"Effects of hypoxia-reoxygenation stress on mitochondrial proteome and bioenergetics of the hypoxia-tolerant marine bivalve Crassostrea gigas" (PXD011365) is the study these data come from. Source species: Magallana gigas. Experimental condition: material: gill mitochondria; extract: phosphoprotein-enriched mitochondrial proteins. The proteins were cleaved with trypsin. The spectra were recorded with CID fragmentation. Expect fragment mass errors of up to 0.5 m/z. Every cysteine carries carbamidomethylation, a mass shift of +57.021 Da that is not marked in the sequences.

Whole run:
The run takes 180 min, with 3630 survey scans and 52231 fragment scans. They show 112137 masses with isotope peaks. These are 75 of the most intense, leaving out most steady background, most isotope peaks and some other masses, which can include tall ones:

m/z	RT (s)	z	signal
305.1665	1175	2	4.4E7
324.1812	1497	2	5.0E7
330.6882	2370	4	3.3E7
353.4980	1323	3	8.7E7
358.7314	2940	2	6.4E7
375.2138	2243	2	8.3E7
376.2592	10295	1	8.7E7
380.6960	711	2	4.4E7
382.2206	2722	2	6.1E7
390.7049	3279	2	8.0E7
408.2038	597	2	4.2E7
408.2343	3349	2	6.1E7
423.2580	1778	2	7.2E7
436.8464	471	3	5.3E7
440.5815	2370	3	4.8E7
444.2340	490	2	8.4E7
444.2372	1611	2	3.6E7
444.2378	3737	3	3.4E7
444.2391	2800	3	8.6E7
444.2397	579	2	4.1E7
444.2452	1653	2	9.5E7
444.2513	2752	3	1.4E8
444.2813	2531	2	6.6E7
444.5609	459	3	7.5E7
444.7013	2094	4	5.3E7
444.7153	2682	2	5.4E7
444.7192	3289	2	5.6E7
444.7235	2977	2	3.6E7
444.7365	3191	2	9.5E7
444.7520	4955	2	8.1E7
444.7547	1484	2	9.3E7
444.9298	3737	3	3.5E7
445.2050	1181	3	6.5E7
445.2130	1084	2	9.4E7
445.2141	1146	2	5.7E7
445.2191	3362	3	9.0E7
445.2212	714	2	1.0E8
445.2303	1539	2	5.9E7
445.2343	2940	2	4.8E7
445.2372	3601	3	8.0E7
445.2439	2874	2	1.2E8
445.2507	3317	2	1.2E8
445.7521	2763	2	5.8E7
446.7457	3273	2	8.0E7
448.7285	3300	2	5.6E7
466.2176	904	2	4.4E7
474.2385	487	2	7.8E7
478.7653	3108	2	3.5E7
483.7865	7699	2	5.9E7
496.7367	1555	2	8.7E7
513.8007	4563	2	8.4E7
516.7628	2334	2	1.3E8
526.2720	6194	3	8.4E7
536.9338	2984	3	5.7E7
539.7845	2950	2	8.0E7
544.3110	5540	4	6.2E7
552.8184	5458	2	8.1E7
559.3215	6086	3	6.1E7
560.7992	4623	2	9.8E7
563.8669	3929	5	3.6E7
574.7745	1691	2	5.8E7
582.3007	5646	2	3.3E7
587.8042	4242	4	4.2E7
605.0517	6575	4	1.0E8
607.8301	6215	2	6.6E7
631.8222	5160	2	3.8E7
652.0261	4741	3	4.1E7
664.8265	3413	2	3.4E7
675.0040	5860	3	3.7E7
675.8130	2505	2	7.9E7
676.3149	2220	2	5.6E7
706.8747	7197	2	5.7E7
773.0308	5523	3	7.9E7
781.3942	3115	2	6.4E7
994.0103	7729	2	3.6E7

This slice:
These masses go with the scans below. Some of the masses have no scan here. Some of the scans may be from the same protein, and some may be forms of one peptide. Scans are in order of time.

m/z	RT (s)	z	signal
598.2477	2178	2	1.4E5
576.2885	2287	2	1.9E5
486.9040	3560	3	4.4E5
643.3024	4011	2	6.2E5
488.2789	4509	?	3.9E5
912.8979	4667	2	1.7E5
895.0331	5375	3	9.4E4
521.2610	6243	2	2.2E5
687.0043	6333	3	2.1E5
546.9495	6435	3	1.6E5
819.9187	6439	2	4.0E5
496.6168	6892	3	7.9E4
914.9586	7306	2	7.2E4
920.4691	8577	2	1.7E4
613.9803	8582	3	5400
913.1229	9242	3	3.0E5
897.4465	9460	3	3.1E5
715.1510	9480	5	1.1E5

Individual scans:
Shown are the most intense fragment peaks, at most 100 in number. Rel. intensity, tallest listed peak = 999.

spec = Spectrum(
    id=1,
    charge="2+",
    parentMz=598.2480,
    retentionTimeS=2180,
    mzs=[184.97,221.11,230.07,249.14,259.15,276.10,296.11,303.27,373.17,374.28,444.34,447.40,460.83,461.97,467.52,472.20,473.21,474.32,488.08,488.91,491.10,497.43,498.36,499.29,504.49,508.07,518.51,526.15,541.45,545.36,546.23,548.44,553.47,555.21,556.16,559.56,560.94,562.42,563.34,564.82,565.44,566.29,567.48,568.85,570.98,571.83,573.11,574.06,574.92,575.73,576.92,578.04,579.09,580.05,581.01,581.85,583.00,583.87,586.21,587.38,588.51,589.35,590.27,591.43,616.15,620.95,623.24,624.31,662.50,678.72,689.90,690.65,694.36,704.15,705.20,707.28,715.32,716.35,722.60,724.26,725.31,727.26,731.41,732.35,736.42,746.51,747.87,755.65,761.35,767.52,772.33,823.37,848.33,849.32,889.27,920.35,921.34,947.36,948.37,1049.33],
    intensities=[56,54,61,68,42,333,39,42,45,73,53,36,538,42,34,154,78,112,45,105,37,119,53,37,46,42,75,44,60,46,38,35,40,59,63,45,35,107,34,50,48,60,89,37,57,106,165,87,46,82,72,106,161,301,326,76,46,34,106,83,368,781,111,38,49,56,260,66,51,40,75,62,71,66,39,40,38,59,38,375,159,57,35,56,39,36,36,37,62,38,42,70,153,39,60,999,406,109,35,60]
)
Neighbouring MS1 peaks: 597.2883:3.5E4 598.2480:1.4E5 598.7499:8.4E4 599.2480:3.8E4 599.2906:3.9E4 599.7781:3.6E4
Best candidate: CDPVTGCVCK
Confidence: very strong
Also possible: n/a
Source protein: Fibrillin-1 (A0A8W8NHU5, Magallana gigas)
Peak labels: 276.10 -> b2, 373.17 -> b3, 460.83 -> y8++, 472.20 -> b4, 555.21 -> b5-H2O, 566.29 -> y4, 573.11 -> b5, 589.35 -> p-H2O++, 623.24 -> y5, 624.31 -> y5 isotope, 707.28 -> y6-NH3, 724.26 -> y6, 725.31 -> y6 isotope, 772.33 -> b7-H2O, 823.37 -> y7, 889.27 -> b8, 920.35 -> y8, 921.34 -> y8 isotope, 1049.33 -> b9

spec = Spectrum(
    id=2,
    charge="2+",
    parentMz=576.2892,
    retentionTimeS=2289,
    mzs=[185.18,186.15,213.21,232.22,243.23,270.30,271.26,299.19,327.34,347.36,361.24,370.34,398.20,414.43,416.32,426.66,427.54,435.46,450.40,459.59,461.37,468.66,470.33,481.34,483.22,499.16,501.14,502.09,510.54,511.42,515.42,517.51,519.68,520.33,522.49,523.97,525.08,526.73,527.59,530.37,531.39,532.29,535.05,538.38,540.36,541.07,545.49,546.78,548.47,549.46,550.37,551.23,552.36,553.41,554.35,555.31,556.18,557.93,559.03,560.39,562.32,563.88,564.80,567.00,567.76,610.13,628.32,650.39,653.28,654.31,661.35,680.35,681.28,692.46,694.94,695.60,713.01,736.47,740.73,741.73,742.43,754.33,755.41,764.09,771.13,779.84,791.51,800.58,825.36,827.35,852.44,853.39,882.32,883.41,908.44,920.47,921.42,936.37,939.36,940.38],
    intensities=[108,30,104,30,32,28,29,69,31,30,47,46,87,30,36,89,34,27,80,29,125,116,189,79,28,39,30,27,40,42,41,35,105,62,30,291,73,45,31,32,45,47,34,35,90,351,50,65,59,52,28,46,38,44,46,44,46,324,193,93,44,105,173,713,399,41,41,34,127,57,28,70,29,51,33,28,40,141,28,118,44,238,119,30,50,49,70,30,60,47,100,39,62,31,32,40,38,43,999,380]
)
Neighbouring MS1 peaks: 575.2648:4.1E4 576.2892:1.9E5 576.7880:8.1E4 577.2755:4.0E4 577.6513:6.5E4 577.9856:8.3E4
Best candidate: LVGGATEYEGR
Confidence: very strong
Also possible: n/a
Source protein: Deleted in malignant brain tumors 1 protein (A0A8W8MSM1, Magallana gigas)
Peak labels: 185.18 -> a2, 213.21 -> b2, 232.22 -> y2, 299.19 -> a4, 361.24 -> y3, 398.20 -> b5, 461.37 -> y9-H2O++, 470.33 -> y9++, 481.34 -> b6-H2O, 519.68 -> y10++, 567.00 -> p-H2O++, 628.32 -> b7, 653.28 -> y5, 654.31 -> y5 isotope, 754.33 -> y6, 755.41 -> y6 isotope, 825.36 -> y7, 882.32 -> y8, 883.41 -> y8 isotope, 920.47 -> b9, 939.36 -> y9, 940.38 -> y9 isotope

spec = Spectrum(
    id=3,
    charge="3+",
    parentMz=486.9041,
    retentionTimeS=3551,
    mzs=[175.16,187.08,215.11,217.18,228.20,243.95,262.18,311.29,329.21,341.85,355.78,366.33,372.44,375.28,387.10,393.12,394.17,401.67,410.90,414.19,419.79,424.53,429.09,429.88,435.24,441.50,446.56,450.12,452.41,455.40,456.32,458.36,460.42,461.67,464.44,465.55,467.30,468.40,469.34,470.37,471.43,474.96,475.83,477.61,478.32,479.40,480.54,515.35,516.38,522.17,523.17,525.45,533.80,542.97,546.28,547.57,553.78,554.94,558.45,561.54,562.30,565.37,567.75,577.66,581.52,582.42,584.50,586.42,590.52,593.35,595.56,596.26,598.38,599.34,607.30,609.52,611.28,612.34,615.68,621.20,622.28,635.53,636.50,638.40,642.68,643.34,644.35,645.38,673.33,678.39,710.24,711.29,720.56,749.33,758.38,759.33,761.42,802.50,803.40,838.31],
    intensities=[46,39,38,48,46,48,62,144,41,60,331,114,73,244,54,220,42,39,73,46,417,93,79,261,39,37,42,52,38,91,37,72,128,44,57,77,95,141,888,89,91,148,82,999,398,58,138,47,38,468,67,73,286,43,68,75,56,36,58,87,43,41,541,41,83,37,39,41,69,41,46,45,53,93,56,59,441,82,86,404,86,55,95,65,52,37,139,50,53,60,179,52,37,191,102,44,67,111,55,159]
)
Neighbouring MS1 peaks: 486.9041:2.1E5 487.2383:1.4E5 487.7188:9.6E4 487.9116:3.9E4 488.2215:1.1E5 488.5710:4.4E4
Best candidate: DHTGSIVQVEMSR
Confidence: very strong
Also possible: n/a
Source protein: Fibrillin-1 (A0A8W8NHU5, Magallana gigas)
Peak labels: 262.18 -> y2, 311.29 -> y5++, 355.78 -> b7++, 375.28 -> y6++, 393.12 -> y3, 394.17 -> y3 isotope, 419.79 -> b8++, 424.53 -> y7++, 460.42 -> b9-H2O++, 469.34 -> b9++, 522.17 -> y4, 523.17 -> y4 isotope, 533.80 -> b10++, 599.34 -> b11++, 611.28 -> b6, 612.34 -> b6 isotope, 621.20 -> y5, 622.28 -> y5 isotope, 710.24 -> b7, 711.29 -> b7 isotope, 749.33 -> y6, 838.31 -> b8

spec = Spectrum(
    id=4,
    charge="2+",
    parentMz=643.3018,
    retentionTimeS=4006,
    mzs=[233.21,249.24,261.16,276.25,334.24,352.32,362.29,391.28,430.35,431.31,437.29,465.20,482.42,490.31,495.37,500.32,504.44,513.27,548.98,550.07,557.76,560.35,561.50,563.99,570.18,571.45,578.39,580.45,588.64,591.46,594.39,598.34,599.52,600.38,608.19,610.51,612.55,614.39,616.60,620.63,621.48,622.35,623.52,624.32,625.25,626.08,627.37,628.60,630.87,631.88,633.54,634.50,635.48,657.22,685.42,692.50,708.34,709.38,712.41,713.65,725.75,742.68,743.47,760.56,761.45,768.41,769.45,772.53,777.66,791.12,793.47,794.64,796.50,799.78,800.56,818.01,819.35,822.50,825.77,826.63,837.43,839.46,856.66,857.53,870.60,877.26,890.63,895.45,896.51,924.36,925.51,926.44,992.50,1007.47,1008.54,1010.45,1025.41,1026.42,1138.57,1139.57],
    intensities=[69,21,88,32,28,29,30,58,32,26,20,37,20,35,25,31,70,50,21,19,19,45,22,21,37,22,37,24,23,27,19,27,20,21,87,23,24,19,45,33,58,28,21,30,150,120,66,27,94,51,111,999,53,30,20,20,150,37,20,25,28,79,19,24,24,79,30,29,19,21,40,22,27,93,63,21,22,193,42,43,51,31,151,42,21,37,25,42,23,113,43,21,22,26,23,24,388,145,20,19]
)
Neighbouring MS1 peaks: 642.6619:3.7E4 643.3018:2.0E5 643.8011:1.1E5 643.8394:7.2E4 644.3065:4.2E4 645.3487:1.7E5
Best candidate: FLTSESMVDEK
Confidence: very strong
Also possible: n/a
Source protein: Fibrillin-1 (A0A8W8NHU5, Magallana gigas)
Peak labels: 233.21 -> a2, 261.16 -> b2, 276.25 -> y2, 334.24 -> a3, 362.29 -> b3, 391.28 -> y3, 490.31 -> y4, 560.35 -> b5-H2O, 561.50 -> b5-H2O isotope, 578.39 -> b5, 634.50 -> p-H2O++, 708.34 -> y6, 709.38 -> y6 isotope, 796.50 -> b7, 819.35 -> y7-H2O, 837.43 -> y7, 895.45 -> b8, 896.51 -> b8 isotope, 924.36 -> y8, 925.51 -> y8 isotope, 992.50 -> b9-H2O, 1007.47 -> y9-H2O, 1010.45 -> b9, 1025.41 -> y9, 1026.42 -> y9 isotope

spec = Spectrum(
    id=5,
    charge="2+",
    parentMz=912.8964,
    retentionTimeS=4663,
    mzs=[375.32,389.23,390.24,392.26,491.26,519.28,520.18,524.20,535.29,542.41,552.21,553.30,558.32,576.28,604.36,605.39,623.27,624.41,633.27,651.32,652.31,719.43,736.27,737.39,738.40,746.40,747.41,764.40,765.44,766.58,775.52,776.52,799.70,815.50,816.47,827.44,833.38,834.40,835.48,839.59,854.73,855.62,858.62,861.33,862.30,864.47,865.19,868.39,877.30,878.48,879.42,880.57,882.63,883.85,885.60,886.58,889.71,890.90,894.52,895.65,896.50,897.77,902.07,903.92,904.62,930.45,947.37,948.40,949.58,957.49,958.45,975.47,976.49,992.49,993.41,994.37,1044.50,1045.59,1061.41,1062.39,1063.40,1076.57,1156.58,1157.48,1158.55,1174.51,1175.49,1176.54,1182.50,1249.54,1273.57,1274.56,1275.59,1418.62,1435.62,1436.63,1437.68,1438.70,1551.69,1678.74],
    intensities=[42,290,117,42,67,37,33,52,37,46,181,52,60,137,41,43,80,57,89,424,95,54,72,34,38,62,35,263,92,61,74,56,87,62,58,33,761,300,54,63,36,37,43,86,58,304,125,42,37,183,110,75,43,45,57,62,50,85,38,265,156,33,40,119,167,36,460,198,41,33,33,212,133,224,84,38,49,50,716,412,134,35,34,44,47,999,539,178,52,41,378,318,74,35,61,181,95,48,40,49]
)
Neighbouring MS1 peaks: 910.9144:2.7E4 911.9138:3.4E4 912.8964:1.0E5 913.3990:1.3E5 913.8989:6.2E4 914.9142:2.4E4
Best candidate: CDLYVINNPCGENEK
Confidence: very strong
Also possible: n/a
Source protein: Fibrillin-1 (A0A8W8NHU5, Magallana gigas)
Peak labels: 389.23 -> b3, 390.24 -> y3, 519.28 -> y4, 524.20 -> a4, 552.21 -> b4, 553.30 -> b4 isotope, 558.32 -> y5-H2O, 576.28 -> y5, 623.27 -> a5, 633.27 -> b5-H2O, 651.32 -> b5, 652.31 -> b5 isotope, 736.27 -> y6, 737.39 -> y6 isotope, 746.40 -> b6-H2O, 747.41 -> b6-H2O isotope, 764.40 -> b6, 765.44 -> b6 isotope, 833.38 -> y7, 834.40 -> y7 isotope, 861.33 -> b7-NH3, 862.30 -> b7-NH3 isotope, 878.48 -> b7, 879.42 -> b7 isotope, 903.92 -> p-H2O++, 930.45 -> y8-NH3, 947.37 -> y8, 948.40 -> y8 isotope, 975.47 -> b8-NH3, 976.49 -> b8-NH3 isotope, 992.49 -> b8, 993.41 -> b8 isotope, 1044.50 -> y9-NH3, 1061.41 -> y9, 1062.39 -> y9 isotope, 1156.58 -> y10-H2O, 1157.48 -> y10-NH3, 1174.51 -> y10, 1175.49 -> y10 isotope, 1249.54 -> b10, 1273.57 -> y11, 1274.56 -> y11 isotope, 1435.62 -> b12, 1436.63 -> y12, 1437.68 -> y12 isotope, 1678.74 -> b14

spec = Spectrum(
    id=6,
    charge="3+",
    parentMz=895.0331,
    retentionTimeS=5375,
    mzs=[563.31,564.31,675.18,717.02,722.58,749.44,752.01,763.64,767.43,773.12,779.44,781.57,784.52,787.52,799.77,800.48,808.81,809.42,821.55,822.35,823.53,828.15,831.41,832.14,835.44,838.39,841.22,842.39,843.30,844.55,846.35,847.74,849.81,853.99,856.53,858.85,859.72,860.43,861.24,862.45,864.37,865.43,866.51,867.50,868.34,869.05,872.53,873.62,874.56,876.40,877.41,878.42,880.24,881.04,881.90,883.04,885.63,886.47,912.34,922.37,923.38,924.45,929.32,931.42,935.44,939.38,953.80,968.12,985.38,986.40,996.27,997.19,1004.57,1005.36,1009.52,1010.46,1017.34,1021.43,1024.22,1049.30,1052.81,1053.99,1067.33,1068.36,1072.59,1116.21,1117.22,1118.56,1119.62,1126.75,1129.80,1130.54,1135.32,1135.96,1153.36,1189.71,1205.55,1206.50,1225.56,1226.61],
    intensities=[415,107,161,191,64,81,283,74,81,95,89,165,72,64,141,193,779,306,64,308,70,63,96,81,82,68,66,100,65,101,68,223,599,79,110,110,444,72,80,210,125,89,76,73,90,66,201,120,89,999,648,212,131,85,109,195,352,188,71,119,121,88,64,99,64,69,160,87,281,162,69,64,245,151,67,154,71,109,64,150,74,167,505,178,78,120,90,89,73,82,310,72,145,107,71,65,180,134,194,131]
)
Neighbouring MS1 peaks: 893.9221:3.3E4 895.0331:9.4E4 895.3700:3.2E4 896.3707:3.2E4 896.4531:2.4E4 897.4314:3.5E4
Best candidate: VGSAVYSDCGAPCENMYFNEQER
Confidence: very strong
Also possible: n/a
Source protein: Frizzled-7 (CGI_10027131, K1PPN7, Magallana gigas)
Peak labels: 675.18 -> y5, 779.44 -> b8, 808.81 -> y12++, 822.35 -> y6, 823.53 -> y6 isotope, 844.55 -> y13++, 849.81 -> b16++, 931.42 -> b17++, 939.38 -> b9, 985.38 -> y7, 986.40 -> y7 isotope, 996.27 -> b10, 1010.46 -> y16++, 1053.99 -> y17++, 1067.33 -> b11, 1068.36 -> b11 isotope, 1135.32 -> y18++

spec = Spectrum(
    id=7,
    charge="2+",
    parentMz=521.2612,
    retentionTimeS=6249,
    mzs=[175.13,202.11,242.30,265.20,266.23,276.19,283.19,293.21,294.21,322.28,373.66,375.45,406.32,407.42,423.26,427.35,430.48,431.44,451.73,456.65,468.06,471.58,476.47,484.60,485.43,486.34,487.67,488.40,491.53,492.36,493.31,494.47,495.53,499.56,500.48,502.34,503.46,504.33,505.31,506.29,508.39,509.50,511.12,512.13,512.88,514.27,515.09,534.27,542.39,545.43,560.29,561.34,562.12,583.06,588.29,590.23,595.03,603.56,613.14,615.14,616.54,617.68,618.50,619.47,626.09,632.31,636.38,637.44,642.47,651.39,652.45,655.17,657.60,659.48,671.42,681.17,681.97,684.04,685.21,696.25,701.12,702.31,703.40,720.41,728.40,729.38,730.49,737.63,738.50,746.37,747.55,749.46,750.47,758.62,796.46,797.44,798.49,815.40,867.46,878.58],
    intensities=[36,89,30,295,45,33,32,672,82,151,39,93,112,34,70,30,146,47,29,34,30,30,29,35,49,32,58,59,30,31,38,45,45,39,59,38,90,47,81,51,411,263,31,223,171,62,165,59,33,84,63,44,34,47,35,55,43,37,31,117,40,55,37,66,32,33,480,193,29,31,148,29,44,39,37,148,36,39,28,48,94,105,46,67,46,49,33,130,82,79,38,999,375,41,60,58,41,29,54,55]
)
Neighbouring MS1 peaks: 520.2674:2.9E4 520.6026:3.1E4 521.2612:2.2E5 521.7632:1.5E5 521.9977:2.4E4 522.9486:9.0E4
Best candidate: YEIQWFR
Confidence: very strong
Also possible: n/a
Source protein: Deleted in malignant brain tumors 1 protein (A0A8W8MSM1, Magallana gigas)
Peak labels: 175.13 -> y1, 265.20 -> a2, 293.21 -> b2, 322.28 -> y2, 375.45 -> y5++, 406.32 -> b3, 407.42 -> b3 isotope, 508.39 -> y3, 534.27 -> b4, 636.38 -> y4, 637.44 -> y4 isotope, 702.31 -> b5-H2O, 720.41 -> b5, 749.46 -> y5, 750.47 -> y5 isotope, 867.46 -> b6, 878.58 -> y6

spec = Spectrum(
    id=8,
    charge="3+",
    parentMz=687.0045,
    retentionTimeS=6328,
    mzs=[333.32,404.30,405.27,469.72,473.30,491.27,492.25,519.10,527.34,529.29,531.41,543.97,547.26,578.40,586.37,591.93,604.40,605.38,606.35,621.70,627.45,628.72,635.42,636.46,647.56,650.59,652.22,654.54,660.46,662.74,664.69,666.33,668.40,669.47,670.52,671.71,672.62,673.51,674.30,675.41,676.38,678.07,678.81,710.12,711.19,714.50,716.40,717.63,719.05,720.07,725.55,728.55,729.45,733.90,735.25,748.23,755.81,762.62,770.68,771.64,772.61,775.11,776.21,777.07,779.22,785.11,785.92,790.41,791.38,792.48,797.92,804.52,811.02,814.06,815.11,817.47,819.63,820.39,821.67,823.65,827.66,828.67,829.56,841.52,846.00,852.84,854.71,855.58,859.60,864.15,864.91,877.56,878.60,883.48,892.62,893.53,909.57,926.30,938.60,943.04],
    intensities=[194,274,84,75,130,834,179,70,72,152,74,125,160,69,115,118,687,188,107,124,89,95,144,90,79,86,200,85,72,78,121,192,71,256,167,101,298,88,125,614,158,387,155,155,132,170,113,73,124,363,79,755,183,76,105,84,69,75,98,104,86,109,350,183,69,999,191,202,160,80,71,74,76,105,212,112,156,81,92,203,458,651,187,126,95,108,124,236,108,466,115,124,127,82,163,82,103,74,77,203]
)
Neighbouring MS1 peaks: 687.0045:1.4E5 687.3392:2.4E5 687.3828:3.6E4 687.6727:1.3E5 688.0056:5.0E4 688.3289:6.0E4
Best candidate: GVHQALNAFDESWISAGTR
Confidence: very strong
Also possible: n/a
Source protein: Amidohydrolase 3 domain-containing protein (A0A8W8J3Z7, Magallana gigas)
Peak labels: 333.32 -> y3, 404.30 -> y4, 469.72 -> b9++, 473.30 -> y5-H2O, 491.27 -> y5, 492.25 -> y5 isotope, 527.34 -> b10++, 578.40 -> a6, 586.37 -> y6-H2O, 591.93 -> b11++, 604.40 -> y6, 605.38 -> y6 isotope, 728.55 -> b13++, 785.11 -> b14++, 790.41 -> y7, 819.63 -> y15++ or b15-H2O++, 828.67 -> b15++, 864.15 -> b16++, 877.56 -> y8, 883.48 -> y16++ or b17-H2O++, 892.62 -> b17++, 938.60 -> b9, 943.04 -> b18++ or y17-H2O++

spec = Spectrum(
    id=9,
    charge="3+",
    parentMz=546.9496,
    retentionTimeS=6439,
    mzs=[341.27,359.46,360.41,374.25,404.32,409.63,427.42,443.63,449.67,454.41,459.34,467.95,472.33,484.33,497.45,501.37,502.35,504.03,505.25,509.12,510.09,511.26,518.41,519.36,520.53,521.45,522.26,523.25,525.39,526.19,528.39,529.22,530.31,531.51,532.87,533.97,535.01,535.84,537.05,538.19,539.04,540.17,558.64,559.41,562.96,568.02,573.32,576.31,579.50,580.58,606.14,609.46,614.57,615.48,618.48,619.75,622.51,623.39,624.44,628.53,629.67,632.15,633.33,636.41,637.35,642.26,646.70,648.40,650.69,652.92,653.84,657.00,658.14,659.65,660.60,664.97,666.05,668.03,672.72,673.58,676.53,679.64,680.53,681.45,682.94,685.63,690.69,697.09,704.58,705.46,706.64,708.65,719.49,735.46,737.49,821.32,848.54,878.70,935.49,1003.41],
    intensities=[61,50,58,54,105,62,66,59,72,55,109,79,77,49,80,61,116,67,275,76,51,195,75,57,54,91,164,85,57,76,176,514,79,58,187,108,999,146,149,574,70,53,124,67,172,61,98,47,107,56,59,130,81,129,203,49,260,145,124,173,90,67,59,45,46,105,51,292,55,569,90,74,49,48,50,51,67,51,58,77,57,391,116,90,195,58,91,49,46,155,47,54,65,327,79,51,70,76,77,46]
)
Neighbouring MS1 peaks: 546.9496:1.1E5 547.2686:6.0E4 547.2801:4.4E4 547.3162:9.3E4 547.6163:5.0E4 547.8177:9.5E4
Best candidate: EYVNSDILSLTTQR
Confidence: strong
Also possible: n/a
Source protein: Deleted in malignant brain tumors 1 protein (A0A8W8MSM1, Magallana gigas)
Peak labels: 404.32 -> y3, 502.35 -> b9-H2O++, 505.25 -> y4, 511.26 -> b9++, 609.46 -> b11-H2O++, 618.48 -> y5 or b11++, 705.46 -> y6, 706.64 -> y6 isotope, 821.32 -> b7

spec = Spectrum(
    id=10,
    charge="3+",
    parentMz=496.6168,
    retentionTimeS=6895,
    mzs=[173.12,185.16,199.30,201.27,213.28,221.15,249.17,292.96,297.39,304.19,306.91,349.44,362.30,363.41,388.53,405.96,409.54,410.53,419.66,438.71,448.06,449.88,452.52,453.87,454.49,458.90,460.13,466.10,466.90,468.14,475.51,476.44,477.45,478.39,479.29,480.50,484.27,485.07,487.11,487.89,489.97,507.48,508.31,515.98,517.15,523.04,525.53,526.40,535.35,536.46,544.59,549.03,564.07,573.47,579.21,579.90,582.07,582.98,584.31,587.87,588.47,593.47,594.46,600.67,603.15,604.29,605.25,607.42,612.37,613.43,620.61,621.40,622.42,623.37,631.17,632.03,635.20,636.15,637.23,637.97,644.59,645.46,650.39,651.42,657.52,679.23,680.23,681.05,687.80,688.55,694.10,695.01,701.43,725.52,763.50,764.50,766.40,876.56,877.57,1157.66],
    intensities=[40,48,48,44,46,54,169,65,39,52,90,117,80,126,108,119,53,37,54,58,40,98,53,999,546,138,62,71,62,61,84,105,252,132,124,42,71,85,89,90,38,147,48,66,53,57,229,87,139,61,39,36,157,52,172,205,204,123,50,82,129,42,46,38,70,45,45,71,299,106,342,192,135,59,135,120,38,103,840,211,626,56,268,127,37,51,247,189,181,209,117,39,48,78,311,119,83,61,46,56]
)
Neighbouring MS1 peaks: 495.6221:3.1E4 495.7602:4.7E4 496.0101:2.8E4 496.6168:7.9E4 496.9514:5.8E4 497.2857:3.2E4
Best candidate: [Gln->pyro-Glu]-QHIIHIIDFGLAK
Confidence: very strong
Also possible: n/a
Source protein: non-specific serine/threonine protein kinase (A0A8W8HLG3, Magallana gigas)
Peak labels: 221.15 -> a2, 249.17 -> b2, 306.91 -> b5++, 362.30 -> b3, 363.41 -> b6++, 438.71 -> y8++, 477.45 -> b8++, 507.48 -> y9++, 535.35 -> y5, 536.46 -> y5 isotope, 564.07 -> y10++, 579.21 -> b10++, 612.37 -> b5, 613.43 -> b5 isotope, 620.61 -> y11++, 636.15 -> b11++, 650.39 -> y6, 651.42 -> y6 isotope, 725.52 -> b6, 763.50 -> y7, 764.50 -> y7 isotope, 876.56 -> y8, 1157.66 -> b10

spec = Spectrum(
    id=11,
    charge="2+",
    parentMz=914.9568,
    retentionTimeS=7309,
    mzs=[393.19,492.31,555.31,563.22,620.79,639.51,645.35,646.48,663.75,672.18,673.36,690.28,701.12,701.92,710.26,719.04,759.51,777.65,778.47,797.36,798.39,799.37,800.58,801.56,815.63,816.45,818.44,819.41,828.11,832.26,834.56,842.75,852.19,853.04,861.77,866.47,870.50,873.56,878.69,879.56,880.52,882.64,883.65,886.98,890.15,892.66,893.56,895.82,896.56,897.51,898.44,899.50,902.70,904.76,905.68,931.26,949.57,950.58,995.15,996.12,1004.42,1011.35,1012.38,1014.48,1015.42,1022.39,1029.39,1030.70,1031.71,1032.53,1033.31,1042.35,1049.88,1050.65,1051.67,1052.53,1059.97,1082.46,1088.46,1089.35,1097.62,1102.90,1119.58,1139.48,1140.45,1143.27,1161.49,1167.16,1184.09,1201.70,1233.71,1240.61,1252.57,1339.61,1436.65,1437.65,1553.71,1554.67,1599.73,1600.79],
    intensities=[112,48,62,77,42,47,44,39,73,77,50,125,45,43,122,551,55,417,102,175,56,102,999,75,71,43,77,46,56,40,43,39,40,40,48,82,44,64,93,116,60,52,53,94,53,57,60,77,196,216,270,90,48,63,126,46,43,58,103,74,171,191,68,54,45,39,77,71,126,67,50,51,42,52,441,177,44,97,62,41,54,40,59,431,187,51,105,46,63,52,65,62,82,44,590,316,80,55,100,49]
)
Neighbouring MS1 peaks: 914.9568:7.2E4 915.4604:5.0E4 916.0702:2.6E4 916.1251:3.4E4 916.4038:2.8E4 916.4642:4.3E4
Best candidate: TQYPSLGALTSFAETSR
Confidence: very strong
Also possible: n/a
Source protein: a variant or close relative of Deleted in malignant brain tumors 1 protein (A0A8W8MSM1, Magallana gigas)
Peak labels: 393.19 -> b3, 492.31 -> y4, 563.22 -> y5, 672.18 -> b6-H2O, 690.28 -> b6, 710.26 -> y6, 719.04 -> y14++, 797.36 -> y7, 798.39 -> y7 isotope, 800.58 -> y15++, 818.44 -> b8, 819.41 -> b8 isotope, 898.44 -> y8, 899.50 -> y8 isotope, 905.68 -> p-H2O++, 1011.35 -> y9, 1012.38 -> y9 isotope, 1014.48 -> b10-H2O, 1082.46 -> y10, 1119.58 -> b11, 1139.48 -> y11, 1140.45 -> y11 isotope, 1252.57 -> y12, 1339.61 -> y13, 1436.65 -> y14, 1437.65 -> y14 isotope, 1599.73 -> y15, 1600.79 -> y15 isotope

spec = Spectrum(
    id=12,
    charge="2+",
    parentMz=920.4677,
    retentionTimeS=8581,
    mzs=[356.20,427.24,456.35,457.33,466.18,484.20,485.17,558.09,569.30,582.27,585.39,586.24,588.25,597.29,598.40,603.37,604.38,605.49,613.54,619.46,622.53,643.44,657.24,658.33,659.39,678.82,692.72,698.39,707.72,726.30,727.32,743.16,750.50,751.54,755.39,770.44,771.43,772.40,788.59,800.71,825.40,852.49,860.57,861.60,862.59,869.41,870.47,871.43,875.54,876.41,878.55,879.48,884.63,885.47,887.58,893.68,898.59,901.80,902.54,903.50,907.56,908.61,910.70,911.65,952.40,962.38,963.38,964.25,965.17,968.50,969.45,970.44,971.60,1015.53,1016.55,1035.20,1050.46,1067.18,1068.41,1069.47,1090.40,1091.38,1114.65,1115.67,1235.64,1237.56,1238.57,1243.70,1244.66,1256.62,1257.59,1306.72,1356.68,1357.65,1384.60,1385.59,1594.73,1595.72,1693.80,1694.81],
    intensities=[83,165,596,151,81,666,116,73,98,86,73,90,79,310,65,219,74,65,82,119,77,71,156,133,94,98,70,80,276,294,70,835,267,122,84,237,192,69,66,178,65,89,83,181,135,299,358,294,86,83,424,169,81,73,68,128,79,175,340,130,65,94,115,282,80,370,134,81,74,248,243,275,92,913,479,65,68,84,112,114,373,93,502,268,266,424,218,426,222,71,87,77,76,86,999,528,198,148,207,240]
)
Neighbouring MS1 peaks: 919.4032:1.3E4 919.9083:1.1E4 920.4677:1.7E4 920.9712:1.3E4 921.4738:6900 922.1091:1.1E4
Best candidate: [Gln->pyro-Glu]-QEDAGLEVHQFFPLVK
Confidence: very strong
Also possible: n/a
Source protein: Frizzled-7 (CGI_10027131, K1PPN7, Magallana gigas)
Peak labels: 356.20 -> b3, 427.24 -> b4, 456.35 -> y4, 457.33 -> y4 isotope, 466.18 -> b5-H2O, 484.20 -> b5, 485.17 -> b5 isotope, 558.09 -> y9++, 569.30 -> a6, 585.39 -> y5-H2O, 597.29 -> b6, 598.40 -> b6 isotope, 603.37 -> y5, 604.38 -> y5 isotope, 619.46 -> b11++, 622.53 -> y10++, 698.39 -> a7 or y12-H2O++, 726.30 -> b7, 727.32 -> b7 isotope, 743.16 -> y13++, 750.50 -> y6, 751.54 -> y6 isotope, 800.71 -> y14++, 825.40 -> b8, 860.57 -> y7-H2O, 878.55 -> y7, 879.48 -> y7 isotope, 911.65 -> p-H2O++, 962.38 -> b9, 963.38 -> b9 isotope, 1015.53 -> y8, 1016.55 -> y8 isotope, 1090.40 -> b10, 1091.38 -> b10 isotope, 1114.65 -> y9, 1115.67 -> y9 isotope, 1237.56 -> b11, 1238.57 -> b11 isotope, 1243.70 -> y10, 1244.66 -> y10 isotope, 1384.60 -> b12, 1385.59 -> b12 isotope, 1594.73 -> b14, 1595.72 -> b14 isotope, 1693.80 -> b15, 1694.81 -> b15 isotope

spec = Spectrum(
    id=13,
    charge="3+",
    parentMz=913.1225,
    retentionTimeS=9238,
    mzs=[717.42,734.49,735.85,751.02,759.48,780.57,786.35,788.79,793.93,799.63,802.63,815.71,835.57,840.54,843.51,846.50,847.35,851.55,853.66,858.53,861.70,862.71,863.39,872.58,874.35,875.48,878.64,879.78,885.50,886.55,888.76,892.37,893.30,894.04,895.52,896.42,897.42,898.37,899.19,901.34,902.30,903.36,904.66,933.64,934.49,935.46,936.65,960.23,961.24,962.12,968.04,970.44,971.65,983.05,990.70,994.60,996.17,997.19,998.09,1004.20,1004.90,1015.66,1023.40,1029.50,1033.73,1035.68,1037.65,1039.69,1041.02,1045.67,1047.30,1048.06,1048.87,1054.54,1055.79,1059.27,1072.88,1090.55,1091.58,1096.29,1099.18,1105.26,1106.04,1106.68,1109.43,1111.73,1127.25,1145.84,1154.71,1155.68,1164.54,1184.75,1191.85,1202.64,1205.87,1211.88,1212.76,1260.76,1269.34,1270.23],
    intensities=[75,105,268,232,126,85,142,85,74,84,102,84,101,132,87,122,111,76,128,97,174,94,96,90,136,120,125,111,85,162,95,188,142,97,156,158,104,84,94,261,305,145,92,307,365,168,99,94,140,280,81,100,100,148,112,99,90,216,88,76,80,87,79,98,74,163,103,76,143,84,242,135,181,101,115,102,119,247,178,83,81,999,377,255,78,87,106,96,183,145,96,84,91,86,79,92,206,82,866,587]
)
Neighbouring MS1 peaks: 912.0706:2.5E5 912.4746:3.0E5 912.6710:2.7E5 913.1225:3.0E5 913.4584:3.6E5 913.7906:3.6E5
Best candidate: SINDVDTALSFYHLAGVSIDEETLK
Confidence: very strong
Also possible: n/a
Source protein: Calcium-binding atopy-related autoantigen 1 (CGI_10026057, K1PZM6, Magallana gigas)
Peak labels: 734.49 -> y6, 861.70 -> y15++, 902.30 -> b17++, 934.49 -> y8, 935.46 -> y8 isotope, 997.19 -> y18++, 1033.73 -> y9, 1090.55 -> y10, 1091.58 -> y10 isotope, 1105.26 -> y20++, 1154.71 -> y21++, 1269.34 -> y23++

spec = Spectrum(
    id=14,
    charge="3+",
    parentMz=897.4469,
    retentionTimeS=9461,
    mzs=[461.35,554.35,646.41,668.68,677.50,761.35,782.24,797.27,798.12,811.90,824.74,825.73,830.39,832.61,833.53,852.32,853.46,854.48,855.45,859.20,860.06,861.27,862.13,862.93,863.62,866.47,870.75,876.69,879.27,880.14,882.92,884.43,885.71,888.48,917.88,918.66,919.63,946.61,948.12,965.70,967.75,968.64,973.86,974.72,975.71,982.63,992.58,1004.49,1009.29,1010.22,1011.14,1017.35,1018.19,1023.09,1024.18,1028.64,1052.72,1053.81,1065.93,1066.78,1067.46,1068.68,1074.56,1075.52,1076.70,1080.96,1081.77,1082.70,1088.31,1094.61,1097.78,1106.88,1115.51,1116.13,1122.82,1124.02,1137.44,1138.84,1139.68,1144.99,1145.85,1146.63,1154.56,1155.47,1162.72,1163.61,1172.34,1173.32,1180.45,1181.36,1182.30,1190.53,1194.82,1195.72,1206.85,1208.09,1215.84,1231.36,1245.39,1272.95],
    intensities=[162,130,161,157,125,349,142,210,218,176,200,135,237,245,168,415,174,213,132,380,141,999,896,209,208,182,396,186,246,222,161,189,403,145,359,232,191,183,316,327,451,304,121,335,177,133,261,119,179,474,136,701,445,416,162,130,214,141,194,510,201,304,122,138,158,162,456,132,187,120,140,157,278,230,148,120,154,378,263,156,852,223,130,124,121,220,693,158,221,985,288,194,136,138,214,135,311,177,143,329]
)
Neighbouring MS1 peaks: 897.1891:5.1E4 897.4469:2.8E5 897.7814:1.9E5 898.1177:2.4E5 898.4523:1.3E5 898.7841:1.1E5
Best candidate: LSDHVVELVFTLFDENADGQLSNK
Confidence: very strong
Also possible: n/a
Source protein: Calcium-binding atopy-related autoantigen 1 (CGI_10026057, K1PZM6, Magallana gigas)
Peak labels: 461.35 -> y4, 646.41 -> y6, 677.50 -> b12++, 761.35 -> y7, 832.61 -> y8, 833.53 -> y8 isotope, 946.61 -> y9, 965.70 -> b17++, 992.58 -> b9, 1023.09 -> b18++, 1075.52 -> y10, 1115.51 -> b20++, 1172.34 -> b21++, 1190.53 -> y11, 1215.84 -> b22++, 1272.95 -> b23++

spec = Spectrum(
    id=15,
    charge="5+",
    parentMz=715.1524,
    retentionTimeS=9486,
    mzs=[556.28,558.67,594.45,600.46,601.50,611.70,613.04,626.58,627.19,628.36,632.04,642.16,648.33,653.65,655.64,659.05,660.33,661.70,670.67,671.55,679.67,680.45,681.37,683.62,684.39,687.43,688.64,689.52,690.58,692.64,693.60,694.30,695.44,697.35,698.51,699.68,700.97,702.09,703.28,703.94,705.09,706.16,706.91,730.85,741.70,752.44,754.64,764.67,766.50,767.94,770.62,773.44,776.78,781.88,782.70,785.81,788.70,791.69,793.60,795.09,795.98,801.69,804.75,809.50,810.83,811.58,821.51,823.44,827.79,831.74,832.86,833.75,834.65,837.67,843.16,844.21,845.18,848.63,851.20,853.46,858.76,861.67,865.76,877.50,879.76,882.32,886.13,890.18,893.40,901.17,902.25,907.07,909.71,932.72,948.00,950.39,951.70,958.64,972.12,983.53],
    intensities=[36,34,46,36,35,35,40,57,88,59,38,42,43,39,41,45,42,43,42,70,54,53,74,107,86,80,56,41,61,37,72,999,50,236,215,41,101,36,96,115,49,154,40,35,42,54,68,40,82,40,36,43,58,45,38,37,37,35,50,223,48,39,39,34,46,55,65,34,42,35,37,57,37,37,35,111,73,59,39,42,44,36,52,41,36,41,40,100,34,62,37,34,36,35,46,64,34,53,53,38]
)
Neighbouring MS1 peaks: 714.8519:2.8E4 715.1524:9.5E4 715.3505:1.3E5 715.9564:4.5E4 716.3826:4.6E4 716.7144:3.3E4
Best candidate: QQVKDVSYVSEEMVRLQWILDDDFVETSGR
Confidence: very weak
Also possible: n/a
Source protein: DNA-directed DNA polymerase (A0A8W8II59, Magallana gigas), if the peptide is right
Peak labels: 627.19 -> y11++, 890.18 -> b15++

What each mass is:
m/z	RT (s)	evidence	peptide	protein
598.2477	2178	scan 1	CDPVTGCVCK	Fibrillin-1 (A0A8W8NHU5)
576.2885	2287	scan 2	LVGGATEYEGR	Deleted in malignant brain tumors 1 protein (A0A8W8MSM1)
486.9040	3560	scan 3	DHTGSIVQVEMSR	Fibrillin-1 (A0A8W8NHU5)
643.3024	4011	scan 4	FLTSESMVDEK	Fibrillin-1 (A0A8W8NHU5)
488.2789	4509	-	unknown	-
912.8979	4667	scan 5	CDLYVINNPCGENEK	Fibrillin-1 (A0A8W8NHU5)
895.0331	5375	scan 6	VGSAVYSDCGAPCENMYFNEQER	Frizzled-7 (K1PPN7)
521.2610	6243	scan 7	YEIQWFR	Deleted in malignant brain tumors 1 protein (A0A8W8MSM1)
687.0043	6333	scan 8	GVHQALNAFDESWISAGTR	Amidohydrolase 3 domain-containing protein (A0A8W8J3Z7)
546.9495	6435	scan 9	EYVNSDILSLTTQR	Deleted in malignant brain tumors 1 protein (A0A8W8MSM1)
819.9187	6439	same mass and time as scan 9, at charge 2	EYVNSDILSLTTQR	Deleted in malignant brain tumors 1 protein (A0A8W8MSM1)
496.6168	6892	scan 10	[Gln->pyro-Glu]-QHIIHIIDFGLAK	non-specific serine/threonine protein kinase (A0A8W8HLG3)
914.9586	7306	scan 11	TQYPSLGALTSFAETSR	a variant or close relative of Deleted in malignant brain tumors 1 protein (A0A8W8MSM1)
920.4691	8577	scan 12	[Gln->pyro-Glu]-QEDAGLEVHQFFPLVK	Frizzled-7 (K1PPN7)
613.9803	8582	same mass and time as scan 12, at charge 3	[Gln->pyro-Glu]-QEDAGLEVHQFFPLVK	Frizzled-7 (K1PPN7)
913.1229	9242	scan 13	SINDVDTALSFYHLAGVSIDEETLK	Calcium-binding atopy-related autoantigen 1 (K1PZM6)
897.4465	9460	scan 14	LSDHVVELVFTLFDENADGQLSNK	Calcium-binding atopy-related autoantigen 1 (K1PZM6)
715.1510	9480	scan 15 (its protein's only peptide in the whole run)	QQVKDVSYVSEEMVRLQWILDDDFVETSGR (only a guess)	DNA-directed DNA polymerase (A0A8W8II59), if the peptide is right (rests on one peptide)

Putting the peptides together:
- Scans 1, 3, 4 and 5: 4 peptides of Fibrillin-1 (A0A8W8NHU5, Magallana gigas). These scans cover residues 1138-1150, 1209-1219, 1712-1721 and 2750-2764 of its 2937 residues.
- Scans 2, 7, 9 and 11: 4 peptides of Deleted in malignant brain tumors 1 protein (A0A8W8MSM1, Magallana gigas) or of its close relatives.
- Scans 6 and 12: 2 peptides of Frizzled-7 (CGI_10027131, K1PPN7, Magallana gigas). These scans cover residues 60-75 and 214-236 of its 568 residues.
- Scans 13 and 14: 2 peptides of Calcium-binding atopy-related autoantigen 1 (CGI_10026057, K1PZM6, Magallana gigas). These scans cover residues 471-495 and 506-529 of its 571 residues.